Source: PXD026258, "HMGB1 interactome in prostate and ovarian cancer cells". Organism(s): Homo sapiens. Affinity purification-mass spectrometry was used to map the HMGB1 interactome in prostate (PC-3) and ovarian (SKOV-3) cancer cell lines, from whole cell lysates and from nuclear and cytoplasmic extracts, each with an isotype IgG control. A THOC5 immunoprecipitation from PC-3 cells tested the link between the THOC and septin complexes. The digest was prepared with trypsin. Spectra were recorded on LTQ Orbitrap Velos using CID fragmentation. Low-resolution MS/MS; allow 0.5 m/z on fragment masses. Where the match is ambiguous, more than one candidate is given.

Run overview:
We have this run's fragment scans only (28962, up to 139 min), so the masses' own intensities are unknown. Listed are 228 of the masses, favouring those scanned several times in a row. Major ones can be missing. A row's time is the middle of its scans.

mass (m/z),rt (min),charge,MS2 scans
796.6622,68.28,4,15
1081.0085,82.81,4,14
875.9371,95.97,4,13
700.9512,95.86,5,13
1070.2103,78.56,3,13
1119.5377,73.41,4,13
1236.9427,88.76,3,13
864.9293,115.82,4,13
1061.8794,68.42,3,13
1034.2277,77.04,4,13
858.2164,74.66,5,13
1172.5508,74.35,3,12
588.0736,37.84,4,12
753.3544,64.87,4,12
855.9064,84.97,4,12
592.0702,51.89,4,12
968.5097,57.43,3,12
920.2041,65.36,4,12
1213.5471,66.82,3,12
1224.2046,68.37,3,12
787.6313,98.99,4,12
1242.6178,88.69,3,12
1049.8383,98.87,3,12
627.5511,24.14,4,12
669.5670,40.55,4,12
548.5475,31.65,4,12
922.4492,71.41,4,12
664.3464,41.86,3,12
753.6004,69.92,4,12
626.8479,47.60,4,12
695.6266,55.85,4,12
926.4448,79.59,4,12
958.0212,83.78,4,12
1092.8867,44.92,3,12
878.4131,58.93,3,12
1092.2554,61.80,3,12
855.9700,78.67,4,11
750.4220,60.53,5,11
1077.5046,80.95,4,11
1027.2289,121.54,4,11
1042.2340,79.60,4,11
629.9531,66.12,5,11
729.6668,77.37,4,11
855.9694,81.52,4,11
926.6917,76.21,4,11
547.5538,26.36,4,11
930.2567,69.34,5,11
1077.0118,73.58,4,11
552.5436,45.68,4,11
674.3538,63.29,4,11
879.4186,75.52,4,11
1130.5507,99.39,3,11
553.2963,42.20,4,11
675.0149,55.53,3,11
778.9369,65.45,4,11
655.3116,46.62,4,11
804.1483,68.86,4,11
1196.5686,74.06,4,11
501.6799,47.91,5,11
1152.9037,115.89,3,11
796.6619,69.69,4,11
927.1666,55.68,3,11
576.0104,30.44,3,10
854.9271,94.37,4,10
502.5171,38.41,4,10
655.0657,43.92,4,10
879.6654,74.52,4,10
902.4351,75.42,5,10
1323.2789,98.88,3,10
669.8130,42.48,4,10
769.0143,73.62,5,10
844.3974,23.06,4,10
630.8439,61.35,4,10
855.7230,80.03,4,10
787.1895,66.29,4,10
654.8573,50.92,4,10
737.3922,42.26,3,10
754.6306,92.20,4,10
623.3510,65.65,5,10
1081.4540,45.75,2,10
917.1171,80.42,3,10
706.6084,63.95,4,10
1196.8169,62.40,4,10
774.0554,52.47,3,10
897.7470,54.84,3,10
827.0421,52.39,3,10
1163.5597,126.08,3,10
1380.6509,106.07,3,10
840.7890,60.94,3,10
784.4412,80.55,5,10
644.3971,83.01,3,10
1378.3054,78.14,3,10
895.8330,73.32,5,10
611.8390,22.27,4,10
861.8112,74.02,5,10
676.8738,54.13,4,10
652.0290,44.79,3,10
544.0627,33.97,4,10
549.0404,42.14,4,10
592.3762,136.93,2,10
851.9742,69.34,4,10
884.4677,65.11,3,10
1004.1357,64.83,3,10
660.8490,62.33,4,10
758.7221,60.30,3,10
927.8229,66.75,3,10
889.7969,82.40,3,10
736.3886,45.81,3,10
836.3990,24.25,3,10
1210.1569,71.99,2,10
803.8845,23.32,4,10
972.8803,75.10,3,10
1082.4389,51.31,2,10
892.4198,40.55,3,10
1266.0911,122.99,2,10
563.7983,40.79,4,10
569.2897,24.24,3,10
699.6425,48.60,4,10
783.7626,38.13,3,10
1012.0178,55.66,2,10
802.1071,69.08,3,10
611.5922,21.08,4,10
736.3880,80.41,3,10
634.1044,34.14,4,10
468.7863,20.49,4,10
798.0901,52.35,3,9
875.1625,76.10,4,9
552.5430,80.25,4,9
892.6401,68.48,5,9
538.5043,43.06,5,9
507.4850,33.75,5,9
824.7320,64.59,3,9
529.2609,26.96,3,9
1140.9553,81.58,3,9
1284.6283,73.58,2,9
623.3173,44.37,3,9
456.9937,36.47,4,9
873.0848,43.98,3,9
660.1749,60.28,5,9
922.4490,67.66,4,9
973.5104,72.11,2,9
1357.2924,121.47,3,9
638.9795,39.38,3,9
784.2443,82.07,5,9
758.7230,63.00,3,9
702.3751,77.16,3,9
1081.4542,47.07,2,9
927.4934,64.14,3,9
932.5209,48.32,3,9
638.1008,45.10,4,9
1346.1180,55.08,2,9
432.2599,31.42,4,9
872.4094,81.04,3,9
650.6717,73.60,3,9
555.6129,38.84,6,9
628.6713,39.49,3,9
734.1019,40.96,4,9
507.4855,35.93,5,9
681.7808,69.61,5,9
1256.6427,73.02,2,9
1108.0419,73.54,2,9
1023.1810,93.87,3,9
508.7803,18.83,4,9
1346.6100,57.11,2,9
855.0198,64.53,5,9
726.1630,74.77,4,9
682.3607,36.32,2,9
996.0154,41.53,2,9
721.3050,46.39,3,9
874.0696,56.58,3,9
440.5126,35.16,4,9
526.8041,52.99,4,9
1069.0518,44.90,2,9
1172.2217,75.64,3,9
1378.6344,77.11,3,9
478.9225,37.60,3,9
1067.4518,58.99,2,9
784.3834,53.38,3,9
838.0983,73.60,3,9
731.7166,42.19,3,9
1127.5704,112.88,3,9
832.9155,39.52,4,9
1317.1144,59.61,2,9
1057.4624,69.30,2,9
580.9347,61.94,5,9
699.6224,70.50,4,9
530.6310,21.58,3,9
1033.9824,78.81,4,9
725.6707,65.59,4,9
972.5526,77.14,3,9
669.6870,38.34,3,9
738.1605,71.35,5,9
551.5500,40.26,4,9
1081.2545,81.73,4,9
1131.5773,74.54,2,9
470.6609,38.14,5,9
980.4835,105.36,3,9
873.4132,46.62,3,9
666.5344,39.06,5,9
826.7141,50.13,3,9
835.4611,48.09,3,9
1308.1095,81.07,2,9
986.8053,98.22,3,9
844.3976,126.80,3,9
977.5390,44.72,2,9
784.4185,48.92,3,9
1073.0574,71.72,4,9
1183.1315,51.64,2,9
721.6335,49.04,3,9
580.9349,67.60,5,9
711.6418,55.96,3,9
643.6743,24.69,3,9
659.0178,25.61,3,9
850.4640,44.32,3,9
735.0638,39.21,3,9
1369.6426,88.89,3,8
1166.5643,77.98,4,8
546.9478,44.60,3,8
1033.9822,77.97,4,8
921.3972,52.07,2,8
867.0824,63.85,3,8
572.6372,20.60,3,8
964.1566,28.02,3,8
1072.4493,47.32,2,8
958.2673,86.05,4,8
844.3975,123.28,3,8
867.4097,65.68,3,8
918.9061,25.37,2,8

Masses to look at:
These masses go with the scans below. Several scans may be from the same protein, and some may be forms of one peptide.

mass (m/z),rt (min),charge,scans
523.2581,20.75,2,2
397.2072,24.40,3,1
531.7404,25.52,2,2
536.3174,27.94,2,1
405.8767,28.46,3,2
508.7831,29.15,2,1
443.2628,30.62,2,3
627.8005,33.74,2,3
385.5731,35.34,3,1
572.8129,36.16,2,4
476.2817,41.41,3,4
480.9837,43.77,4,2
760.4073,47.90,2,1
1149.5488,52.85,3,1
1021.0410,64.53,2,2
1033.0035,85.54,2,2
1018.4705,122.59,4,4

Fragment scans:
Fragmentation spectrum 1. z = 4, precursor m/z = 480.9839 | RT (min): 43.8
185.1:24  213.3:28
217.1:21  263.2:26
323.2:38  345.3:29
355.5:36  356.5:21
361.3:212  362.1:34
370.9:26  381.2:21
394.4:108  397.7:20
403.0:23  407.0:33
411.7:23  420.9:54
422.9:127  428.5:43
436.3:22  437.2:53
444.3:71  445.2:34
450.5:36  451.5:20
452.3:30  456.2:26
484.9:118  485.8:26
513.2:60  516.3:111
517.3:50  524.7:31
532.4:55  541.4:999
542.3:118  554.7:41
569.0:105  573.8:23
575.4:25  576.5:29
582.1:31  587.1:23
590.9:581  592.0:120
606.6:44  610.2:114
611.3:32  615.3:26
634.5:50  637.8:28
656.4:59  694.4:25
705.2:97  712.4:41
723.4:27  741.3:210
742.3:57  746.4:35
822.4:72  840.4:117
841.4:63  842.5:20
First choice: FDSYPMVLGAQHFHSGK [0.99]
Fragment annotation: 575.4 y5; 712.4 y6; 456.2 y8^2; 484.9 y9^2; 361.3 y10^3; 590.9 y11^2; 394.4 y11^3; 656.4 y12^2; 705.2 y13^2; 263.2 b2; 513.2 b4; 610.2 b5; 741.3 b6; 541.4 y10^2 or b10^2; 840.4 y7 or b7; 611.3 b5+i; 742.3 b6+i

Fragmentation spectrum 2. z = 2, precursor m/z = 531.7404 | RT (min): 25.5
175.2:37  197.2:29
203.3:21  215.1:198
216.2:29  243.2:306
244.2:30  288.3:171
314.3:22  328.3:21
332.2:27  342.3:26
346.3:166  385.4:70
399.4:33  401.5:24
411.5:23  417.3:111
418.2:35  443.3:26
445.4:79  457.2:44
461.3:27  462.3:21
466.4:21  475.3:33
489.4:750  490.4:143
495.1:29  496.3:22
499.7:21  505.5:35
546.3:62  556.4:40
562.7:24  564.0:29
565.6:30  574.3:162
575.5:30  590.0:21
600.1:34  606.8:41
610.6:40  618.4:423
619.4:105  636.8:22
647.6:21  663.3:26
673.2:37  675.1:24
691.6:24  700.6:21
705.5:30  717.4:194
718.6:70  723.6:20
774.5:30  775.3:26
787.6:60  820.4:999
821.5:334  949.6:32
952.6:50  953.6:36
First choice: LECVEPNCR [0.90]
Fragment annotation: 175.2 y1; 489.4 y4; 618.4 y5; 717.4 y6; 820.4 y7; 949.6 y8; 475.3 y8^2; 243.2 b2; 346.3 b3; 445.4 b4; 574.3 b5; 328.3 b3-H2O; 556.4 b5-H2O; 215.1 a2; 417.3 a4; 546.3 a5; 490.4 y4+i; 575.5 b5+i; 619.4 y5+i; 718.6 y6+i; 821.5 y7+i

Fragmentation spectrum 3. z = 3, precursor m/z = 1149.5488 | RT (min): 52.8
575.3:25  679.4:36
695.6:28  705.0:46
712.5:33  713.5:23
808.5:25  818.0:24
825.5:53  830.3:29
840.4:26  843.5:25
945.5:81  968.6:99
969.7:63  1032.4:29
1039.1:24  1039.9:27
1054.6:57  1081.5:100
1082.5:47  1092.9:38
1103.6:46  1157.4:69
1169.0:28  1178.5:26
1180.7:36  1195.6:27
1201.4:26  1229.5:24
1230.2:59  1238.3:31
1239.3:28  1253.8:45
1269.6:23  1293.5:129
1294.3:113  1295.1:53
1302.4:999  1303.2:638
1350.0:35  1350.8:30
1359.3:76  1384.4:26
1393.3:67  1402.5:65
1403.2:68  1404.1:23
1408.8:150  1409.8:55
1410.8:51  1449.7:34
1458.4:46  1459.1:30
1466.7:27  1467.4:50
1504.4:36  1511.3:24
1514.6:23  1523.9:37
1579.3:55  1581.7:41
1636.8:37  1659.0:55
First choice: LGDTQQSIPGNEERFDSYPMVLGAQHFHSGK selected as M+1 [0.50] / LGDTQQSIPGN(deam)EERFDSYPMVLGAQHFHSGK [0.35] / other [0.15]
Fragment annotation for the leading candidate: 575.3 y5; 840.4 y7; 968.6 y9; 1081.5 y10; 1180.7 y11; 1408.8 y13; 1659.0 y15; 1039.1 y18^2; 1103.6 y19^2; 1253.8 y22^2; 1302.4 y23^2; 1402.5 y25^2; 843.5 b8; 1293.5 y23-H2O^2; 825.5 b8-H2O; 969.7 y9+i; 1082.5 y10+i; 1409.8 y13+i

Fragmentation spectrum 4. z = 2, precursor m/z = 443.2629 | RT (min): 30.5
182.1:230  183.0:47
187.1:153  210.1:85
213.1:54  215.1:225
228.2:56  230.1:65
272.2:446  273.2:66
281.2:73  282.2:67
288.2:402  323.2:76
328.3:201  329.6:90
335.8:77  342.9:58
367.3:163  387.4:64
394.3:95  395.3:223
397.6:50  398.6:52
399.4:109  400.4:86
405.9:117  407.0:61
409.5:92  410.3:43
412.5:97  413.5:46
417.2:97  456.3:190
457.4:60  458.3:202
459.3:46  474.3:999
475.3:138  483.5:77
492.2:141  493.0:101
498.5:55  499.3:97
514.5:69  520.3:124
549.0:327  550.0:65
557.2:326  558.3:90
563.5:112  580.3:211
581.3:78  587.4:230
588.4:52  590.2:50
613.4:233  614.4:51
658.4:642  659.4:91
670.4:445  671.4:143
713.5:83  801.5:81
First choice: QVALGELR [0.99]
Fragment annotation: 288.2 y2; 417.2 y3; 474.3 y4; 587.4 y5; 658.4 y6; 228.2 b2; 412.5 b4; 399.4 y3-H2O; 456.3 y4-H2O; 210.1 b2-H2O; 281.2 b3-H2O; 394.3 b4-H2O; 395.3 b4-NH3; 580.3 b6-H2O; 475.3 y4+i; 588.4 y5+i; 659.4 y6+i

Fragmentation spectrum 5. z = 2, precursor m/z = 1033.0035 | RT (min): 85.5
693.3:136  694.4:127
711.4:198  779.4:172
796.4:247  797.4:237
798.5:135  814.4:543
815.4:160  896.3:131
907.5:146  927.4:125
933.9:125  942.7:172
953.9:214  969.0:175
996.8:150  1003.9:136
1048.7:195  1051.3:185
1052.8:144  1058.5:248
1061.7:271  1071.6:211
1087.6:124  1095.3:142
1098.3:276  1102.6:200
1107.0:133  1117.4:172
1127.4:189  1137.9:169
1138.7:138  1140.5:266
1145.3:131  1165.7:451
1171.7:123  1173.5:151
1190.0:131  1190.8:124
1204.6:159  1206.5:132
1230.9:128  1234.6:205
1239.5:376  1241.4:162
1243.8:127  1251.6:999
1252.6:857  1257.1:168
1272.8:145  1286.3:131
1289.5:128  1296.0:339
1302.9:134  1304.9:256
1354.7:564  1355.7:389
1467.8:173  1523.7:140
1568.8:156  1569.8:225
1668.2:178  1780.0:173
First choice: NTAPLTLCPLNIGSQGSTDY [0.90]
Fragment annotation: 927.4 y9; 1251.6 y12; 1354.7 y13; 1467.8 y14; 1568.8 y15; 711.4 b7; 1523.7 b15; 693.3 b7-H2O; 796.4 b8-H2O or y8-H2O; 814.4 y8 or b8; 1234.6 b12-NH3 or y12-NH3; 1252.6 y12+i; 1355.7 y13+i

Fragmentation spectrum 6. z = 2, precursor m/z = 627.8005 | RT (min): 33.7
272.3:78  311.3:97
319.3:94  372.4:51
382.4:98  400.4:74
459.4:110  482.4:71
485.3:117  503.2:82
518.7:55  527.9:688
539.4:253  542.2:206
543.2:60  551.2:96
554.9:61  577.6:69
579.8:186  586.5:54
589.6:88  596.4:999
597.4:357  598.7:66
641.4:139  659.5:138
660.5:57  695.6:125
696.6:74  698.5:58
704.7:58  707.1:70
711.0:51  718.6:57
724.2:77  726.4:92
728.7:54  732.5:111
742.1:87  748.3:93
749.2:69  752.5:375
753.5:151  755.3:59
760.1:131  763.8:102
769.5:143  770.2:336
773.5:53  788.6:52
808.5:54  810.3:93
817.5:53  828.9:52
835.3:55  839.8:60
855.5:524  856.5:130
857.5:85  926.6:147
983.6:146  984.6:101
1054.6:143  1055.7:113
First choice: SLAGACGVGGYGSR [0.90]
Fragment annotation: 319.3 y3; 482.4 y4; 539.4 y5; 596.4 y6; 695.6 y7; 752.5 y8; 855.5 y9; 926.6 y10; 983.6 y11; 1054.6 y12; 527.9 y12^2; 272.3 b3; 400.4 b5; 503.2 b6; 659.5 b8; 773.5 b10; 311.3 b4-H2O; 382.4 b5-H2O; 485.3 b6-H2O; 641.4 b8-H2O; 698.5 b9-H2O; 372.4 a5; 597.4 y6+i; 660.5 b8+i; 696.6 y7+i; 753.5 y8+i; 856.5 y9+i; 984.6 y11+i; 1055.7 y12+i

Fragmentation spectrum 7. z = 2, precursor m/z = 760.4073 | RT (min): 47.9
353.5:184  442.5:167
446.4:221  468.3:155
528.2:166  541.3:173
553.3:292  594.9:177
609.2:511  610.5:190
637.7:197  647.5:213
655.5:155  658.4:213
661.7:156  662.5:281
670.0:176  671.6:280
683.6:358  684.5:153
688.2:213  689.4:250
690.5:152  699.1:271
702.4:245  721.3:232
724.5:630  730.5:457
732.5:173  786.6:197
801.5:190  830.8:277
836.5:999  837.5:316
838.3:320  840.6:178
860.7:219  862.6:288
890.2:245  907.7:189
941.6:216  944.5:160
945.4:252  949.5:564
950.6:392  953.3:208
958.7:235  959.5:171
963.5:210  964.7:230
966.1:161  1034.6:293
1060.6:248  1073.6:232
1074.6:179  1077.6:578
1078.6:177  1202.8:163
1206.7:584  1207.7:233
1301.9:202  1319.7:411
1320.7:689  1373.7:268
First choice: AKLEQ(deam)LFQDEVAK [0.40] / AKLEQLFQDEVAK selected as M+1 [0.35] / AKLEQLFQ(deam)DEVAK [0.10]
Fragment annotation for the leading candidate: 446.4 y4; 689.4 y6; 836.5 y7; 949.5 y8; 1320.7 y11; 1373.7 b12; 553.3 b5-H2O; 941.6 b8-H2O; 837.5 y7+i; 950.6 y8+i

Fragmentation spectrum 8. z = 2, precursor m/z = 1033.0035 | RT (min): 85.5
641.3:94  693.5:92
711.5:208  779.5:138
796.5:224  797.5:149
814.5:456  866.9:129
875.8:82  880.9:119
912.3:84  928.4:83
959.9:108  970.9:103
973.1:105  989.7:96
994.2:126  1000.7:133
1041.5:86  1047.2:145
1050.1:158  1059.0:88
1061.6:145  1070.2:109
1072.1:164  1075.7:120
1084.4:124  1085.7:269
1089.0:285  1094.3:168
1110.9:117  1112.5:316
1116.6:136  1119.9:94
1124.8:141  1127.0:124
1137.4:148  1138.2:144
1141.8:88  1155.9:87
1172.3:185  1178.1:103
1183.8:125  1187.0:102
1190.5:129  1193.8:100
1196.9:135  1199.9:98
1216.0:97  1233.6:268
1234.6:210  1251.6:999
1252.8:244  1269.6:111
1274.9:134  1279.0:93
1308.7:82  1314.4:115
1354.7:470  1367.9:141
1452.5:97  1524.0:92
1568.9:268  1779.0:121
The same precursor as scan 5 and at about the same time. Shared peaks include scan 5's b7, b15, y12, y13 and y15.
First choice: NTAPLTLCPLNIGSQGSTDY [0.90]
Fragment annotation: 1041.5 y10; 1251.6 y12; 1354.7 y13; 1568.9 y15; 1779.0 y17; 711.5 b7; 1308.7 b13; 1524.0 b15; 693.5 b7-H2O; 796.5 b8-H2O; 814.5 b8 or y8; 1233.6 y12-H2O or b12-H2O; 1252.8 y12+i

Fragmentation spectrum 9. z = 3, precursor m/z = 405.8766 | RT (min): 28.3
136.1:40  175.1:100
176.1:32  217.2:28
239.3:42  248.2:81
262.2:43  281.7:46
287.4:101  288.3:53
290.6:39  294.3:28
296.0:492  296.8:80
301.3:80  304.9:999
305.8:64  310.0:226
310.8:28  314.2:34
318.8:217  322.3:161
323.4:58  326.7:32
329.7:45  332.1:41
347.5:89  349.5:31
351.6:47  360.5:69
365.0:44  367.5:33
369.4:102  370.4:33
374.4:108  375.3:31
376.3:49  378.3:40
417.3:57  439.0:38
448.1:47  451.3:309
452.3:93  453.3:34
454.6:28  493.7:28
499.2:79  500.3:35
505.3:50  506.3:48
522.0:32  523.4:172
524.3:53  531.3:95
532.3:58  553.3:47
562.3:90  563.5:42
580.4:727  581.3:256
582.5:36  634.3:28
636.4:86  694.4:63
First choice: GLHQSIEEFR [0.99]
Fragment annotation: 175.1 y1; 322.3 y2; 451.3 y3; 580.4 y4; 347.5 y5^2; 636.4 b6; 318.8 b6^2; 562.3 y4-H2O; 374.4 b7-H2O^2; 523.4 b5 or y8^2; 452.3 y3+i; 563.5 y4-H2O+i; 581.3 y4+i

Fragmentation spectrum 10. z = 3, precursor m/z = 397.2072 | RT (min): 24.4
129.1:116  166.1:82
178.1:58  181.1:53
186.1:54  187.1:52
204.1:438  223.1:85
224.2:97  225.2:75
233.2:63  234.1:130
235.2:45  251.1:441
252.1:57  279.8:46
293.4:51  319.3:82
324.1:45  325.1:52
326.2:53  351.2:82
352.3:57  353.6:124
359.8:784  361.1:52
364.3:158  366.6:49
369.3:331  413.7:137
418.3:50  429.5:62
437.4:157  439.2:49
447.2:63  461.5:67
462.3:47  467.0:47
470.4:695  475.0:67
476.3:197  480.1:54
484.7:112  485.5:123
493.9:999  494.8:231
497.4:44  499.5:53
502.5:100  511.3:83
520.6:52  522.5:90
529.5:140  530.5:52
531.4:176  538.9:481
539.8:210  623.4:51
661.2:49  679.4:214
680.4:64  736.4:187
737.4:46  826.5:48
First choice: LHLFCEKDGK [0.90]
Fragment annotation: 204.1 y2; 319.3 y3; 447.2 y4; 224.2 y4^2; 679.4 y6; 826.5 y7; 413.7 y7^2; 470.4 y8^2; 538.9 y9^2; 359.8 y9^3; 251.1 b2; 364.3 b3; 511.3 b4; 493.9 b8^2; 522.5 b9^2; 129.1 y1-H2O; 186.1 y2-H2O; 233.2 b2-H2O; 223.1 a2; 680.4 y6+i

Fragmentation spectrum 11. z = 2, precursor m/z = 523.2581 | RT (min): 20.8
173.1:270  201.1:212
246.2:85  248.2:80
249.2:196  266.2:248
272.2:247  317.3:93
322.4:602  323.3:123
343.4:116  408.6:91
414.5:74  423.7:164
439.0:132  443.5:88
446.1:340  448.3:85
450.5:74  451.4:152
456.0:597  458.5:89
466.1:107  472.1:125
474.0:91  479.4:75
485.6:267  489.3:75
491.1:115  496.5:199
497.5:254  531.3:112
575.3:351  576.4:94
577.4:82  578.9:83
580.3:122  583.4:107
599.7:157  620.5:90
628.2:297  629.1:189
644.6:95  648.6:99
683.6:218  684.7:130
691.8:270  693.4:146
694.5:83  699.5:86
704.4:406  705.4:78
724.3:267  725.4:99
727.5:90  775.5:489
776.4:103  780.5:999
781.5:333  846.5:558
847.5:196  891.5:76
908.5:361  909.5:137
First choice: HQSIEEFR [0.99]
Fragment annotation: 322.4 y2; 580.3 y4; 693.4 y5; 780.5 y6; 908.5 y7; 266.2 b2; 724.3 b6; 891.5 y7-NH3; 248.2 b2-H2O; 249.2 b2-NH3; 448.3 b4-H2O; 694.5 y5+i; 725.4 b6+i; 781.5 y6+i; 909.5 y7+i

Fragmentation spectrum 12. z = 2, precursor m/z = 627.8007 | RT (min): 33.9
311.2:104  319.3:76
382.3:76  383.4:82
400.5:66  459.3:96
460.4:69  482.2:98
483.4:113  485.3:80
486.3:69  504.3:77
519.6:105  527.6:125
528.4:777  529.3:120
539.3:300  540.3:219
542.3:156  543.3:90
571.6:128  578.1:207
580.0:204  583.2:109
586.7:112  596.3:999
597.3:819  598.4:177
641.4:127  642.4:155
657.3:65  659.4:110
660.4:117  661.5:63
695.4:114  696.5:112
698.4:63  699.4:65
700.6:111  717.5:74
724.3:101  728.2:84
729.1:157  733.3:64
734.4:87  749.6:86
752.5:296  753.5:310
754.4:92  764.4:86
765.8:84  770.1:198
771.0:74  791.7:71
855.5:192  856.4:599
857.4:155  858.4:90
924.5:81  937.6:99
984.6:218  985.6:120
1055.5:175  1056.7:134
Same precursor as scan 6 and at about the same time. Recurring here: scan 6's b8, y3, y4, y5, y6, y7, y8 and y9.
First choice: SLAGACGVGGYGSR [0.90]
Fragment annotation: 319.3 y3; 482.2 y4; 539.3 y5; 596.3 y6; 695.4 y7; 752.5 y8; 855.5 y9; 400.5 b5; 659.4 b8; 734.4 y8-H2O; 311.2 b4-H2O; 382.3 b5-H2O; 485.3 b6-H2O; 542.3 b7-H2O; 641.4 b8-H2O; 698.4 b9-H2O; 699.4 b9-NH3

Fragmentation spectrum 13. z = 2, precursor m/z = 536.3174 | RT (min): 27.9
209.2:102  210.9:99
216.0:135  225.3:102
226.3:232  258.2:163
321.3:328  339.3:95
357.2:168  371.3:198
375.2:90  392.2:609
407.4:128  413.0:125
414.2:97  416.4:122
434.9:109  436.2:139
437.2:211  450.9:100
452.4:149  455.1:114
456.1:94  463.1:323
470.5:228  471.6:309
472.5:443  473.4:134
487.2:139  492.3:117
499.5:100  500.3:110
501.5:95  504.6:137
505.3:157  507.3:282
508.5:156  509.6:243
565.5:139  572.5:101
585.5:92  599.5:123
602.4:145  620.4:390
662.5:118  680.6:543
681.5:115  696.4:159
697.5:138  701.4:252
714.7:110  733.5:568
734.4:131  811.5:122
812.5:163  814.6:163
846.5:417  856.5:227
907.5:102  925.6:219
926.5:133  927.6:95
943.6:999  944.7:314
First choice: KPLLIDMNK [0.99]
Fragment annotation: 392.2 y3; 507.3 y4; 620.4 y5; 733.5 y6; 846.5 y7; 943.6 y8; 472.5 y8^2; 226.3 b2; 339.3 b3; 452.4 b4; 565.5 b5; 680.6 b6; 811.5 b7; 925.6 b8; 602.4 y5-H2O; 209.2 b2-NH3; 321.3 b3-H2O; 662.5 b6-H2O; 907.5 b8-H2O; 681.5 b6+i; 734.4 y6+i; 926.5 b8+i; 944.7 y8+i

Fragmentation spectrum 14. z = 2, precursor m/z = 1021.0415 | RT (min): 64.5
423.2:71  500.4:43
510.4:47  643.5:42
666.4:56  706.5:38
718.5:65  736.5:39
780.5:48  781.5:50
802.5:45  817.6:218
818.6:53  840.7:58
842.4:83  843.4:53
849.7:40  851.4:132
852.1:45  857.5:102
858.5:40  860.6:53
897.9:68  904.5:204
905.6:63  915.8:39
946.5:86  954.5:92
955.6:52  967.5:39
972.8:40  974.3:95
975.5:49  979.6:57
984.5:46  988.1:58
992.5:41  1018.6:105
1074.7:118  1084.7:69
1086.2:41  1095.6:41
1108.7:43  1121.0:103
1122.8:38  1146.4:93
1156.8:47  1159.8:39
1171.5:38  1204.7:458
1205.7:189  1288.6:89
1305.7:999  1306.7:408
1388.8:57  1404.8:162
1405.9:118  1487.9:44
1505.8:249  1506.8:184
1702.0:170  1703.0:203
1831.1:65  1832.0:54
First choice: LPEPVTVTWNSGTLTNGVR [0.99]
Fragment annotation: 817.6 y8; 904.5 y9; 1018.6 y10; 1204.7 y11; 1305.7 y12; 1404.8 y13; 1505.8 y14; 1702.0 y16; 851.4 y16^2; 1831.1 y17; 736.5 b7; 1288.6 y12-NH3; 1487.9 y14-H2O; 842.4 y16-H2O^2; 718.5 b7-H2O; 818.6 y8+i; 905.6 y9+i; 1205.7 y11+i; 1306.7 y12+i; 1405.9 y13+i; 1506.8 y14+i; 1703.0 y16+i; 1832.0 y17+i

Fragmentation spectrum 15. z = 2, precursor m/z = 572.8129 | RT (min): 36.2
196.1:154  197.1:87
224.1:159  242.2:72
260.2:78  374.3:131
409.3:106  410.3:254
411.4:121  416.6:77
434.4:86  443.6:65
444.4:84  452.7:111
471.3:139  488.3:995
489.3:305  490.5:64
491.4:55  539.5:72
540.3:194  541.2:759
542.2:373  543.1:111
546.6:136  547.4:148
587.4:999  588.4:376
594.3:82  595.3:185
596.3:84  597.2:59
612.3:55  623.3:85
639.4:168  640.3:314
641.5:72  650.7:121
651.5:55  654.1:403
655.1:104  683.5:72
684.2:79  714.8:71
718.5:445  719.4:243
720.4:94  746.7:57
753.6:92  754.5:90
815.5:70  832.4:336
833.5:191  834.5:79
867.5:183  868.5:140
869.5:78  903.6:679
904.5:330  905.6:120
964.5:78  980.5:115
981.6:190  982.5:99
First choice: QLANMVNNLK [0.99]
Fragment annotation: 260.2 y2; 374.3 y3; 488.3 y4; 587.4 y5; 718.5 y6; 832.4 y7; 903.6 y8; 471.3 y4-NH3; 815.5 y7-NH3; 224.1 b2-H2O; 409.3 b4-H2O; 410.3 b4-NH3; 540.3 b5-H2O; 541.2 b5-NH3; 639.4 b6-H2O; 640.3 b6-NH3; 980.5 b9-H2O; 981.6 b9-NH3; 489.3 y4+i; 588.4 y5+i; 641.5 b6-NH3+i; 719.4 y6+i; 833.5 y7+i; 904.5 y8+i; 982.5 b9-NH3+i

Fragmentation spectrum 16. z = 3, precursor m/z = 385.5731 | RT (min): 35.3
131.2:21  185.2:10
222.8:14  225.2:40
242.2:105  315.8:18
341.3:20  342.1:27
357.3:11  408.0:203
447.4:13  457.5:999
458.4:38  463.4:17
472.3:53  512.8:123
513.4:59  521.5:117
First choice: LQVALGELRR [0.99]
Fragment annotation: 408.0 y7^2; 457.5 y8^2; 521.5 y9^2; 242.2 b2; 225.2 b2-NH3; 512.8 y9-NH3^2 or y9-H2O^2

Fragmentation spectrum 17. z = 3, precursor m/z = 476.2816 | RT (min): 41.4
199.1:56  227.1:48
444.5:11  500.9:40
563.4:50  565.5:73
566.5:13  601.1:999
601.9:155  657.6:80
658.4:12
First choice: LLSLQGEQARRR [0.90]
Fragment annotation: 500.9 y8^2; 601.1 y10^2; 657.6 y11^2; 227.1 b2; 199.1 a2

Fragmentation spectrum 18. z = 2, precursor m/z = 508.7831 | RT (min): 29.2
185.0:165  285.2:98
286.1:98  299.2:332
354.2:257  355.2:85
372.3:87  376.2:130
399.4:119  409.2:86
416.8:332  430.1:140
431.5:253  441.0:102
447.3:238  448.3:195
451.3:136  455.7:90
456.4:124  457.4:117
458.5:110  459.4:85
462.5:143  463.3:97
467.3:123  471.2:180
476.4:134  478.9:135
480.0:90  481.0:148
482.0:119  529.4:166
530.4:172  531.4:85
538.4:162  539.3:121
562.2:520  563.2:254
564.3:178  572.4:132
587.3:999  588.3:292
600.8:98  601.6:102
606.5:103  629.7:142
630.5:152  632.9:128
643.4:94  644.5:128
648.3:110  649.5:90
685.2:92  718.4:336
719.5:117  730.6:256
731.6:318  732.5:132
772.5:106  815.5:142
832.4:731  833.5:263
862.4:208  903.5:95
Against scan 15, the neutral mass is about 128.06 Da lighter. The peaks in common include that scan's y5, y6, y7 and y8.
First choice: LANMVNNLK [0.99]
Fragment annotation: 587.3 y5; 718.4 y6; 832.4 y7; 416.8 y7^2; 903.5 y8; 185.0 b2; 299.2 b3; 643.4 b6; 471.2 y4-NH3; 588.3 y5+i; 719.5 y6+i; 833.5 y7+i

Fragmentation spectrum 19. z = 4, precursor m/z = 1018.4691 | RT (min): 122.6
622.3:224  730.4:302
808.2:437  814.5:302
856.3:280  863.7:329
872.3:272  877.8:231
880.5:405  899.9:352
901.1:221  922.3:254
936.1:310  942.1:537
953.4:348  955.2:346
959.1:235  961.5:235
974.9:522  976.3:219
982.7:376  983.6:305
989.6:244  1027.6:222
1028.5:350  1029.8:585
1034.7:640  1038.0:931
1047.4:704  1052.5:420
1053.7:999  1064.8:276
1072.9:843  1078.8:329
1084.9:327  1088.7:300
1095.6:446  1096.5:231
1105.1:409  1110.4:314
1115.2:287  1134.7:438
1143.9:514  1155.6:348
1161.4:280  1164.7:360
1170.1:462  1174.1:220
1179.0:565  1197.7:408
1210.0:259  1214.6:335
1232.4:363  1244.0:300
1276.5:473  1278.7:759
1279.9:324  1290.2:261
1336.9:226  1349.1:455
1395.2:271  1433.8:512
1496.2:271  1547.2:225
First choice: SLGQNPTEAELQDMINEVDADGN(deam)GTIDFPEFLTMMAR [0.20] / SLGQNPTEAELQDMINEVDADGNGTIDFPEFLTMMAR selected as M+1 [0.10] / other [0.70]
Fragment annotation for the leading candidate: 1095.6 y9; 872.3 y15^2; 1027.6 b10; 1078.8 b20^2; 1164.7 b22^2; 1096.5 y9+i

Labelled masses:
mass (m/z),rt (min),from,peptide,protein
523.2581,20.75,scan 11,HQSIEEFR,PLEC
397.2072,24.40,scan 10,LHLFCEKDGK,TRIM21
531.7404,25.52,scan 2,LECVEPNCR,RPL36A (or a close relative)
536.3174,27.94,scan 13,KPLLIDMNK,PLEC
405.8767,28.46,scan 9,GLHQSIEEFR,PLEC
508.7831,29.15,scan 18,LANMVNNLK,TRIM21
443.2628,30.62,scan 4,QVALGELR,TRIM21
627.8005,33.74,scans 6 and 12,SLAGACGVGGYGSR,"KRT5 (or a close relative), a contaminant"
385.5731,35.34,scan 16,LQVALGELRR,TRIM21
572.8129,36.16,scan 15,QLANMVNNLK,TRIM21
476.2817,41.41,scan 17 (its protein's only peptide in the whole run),LLSLQGEQARRR,NINL (rests on one peptide)
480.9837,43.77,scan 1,FDSYPMVLGAQHFHSGK,TRIM21
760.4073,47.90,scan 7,AKLEQ(deam)LFQDEVAK (modification uncertain),PLEC
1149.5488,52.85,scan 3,LGDTQQSIPGNEERFDSYPMVLGAQHFHSGK selected as M+1 (modification uncertain),TRIM21
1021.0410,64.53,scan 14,LPEPVTVTWNSGTLTNGVR,-
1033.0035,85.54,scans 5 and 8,NTAPLTLCPLNIGSQGSTDY,TRIM21
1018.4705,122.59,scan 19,SLGQNPTEAELQDMINEVDADGN(deam)GTIDFPEFLTMMAR (only a guess),"CALM1, if the peptide is right"

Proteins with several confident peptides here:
- Scans 1, 3, 4, 5, 8, 10, 15, 16 and 18: 8 peptides of E3 ubiquitin-protein ligase TRIM21 (TRIM21, P19474). These scans cover residues 68-77, 99-108, 139-148, 311-341 and 456-475 of its 475 residues.
- Scans 7, 9, 11 and 13: 4 peptides of Plectin (PLEC, Q15149). These scans cover residues 338-346, 697-706 and 2651-2663 of its 4684 residues.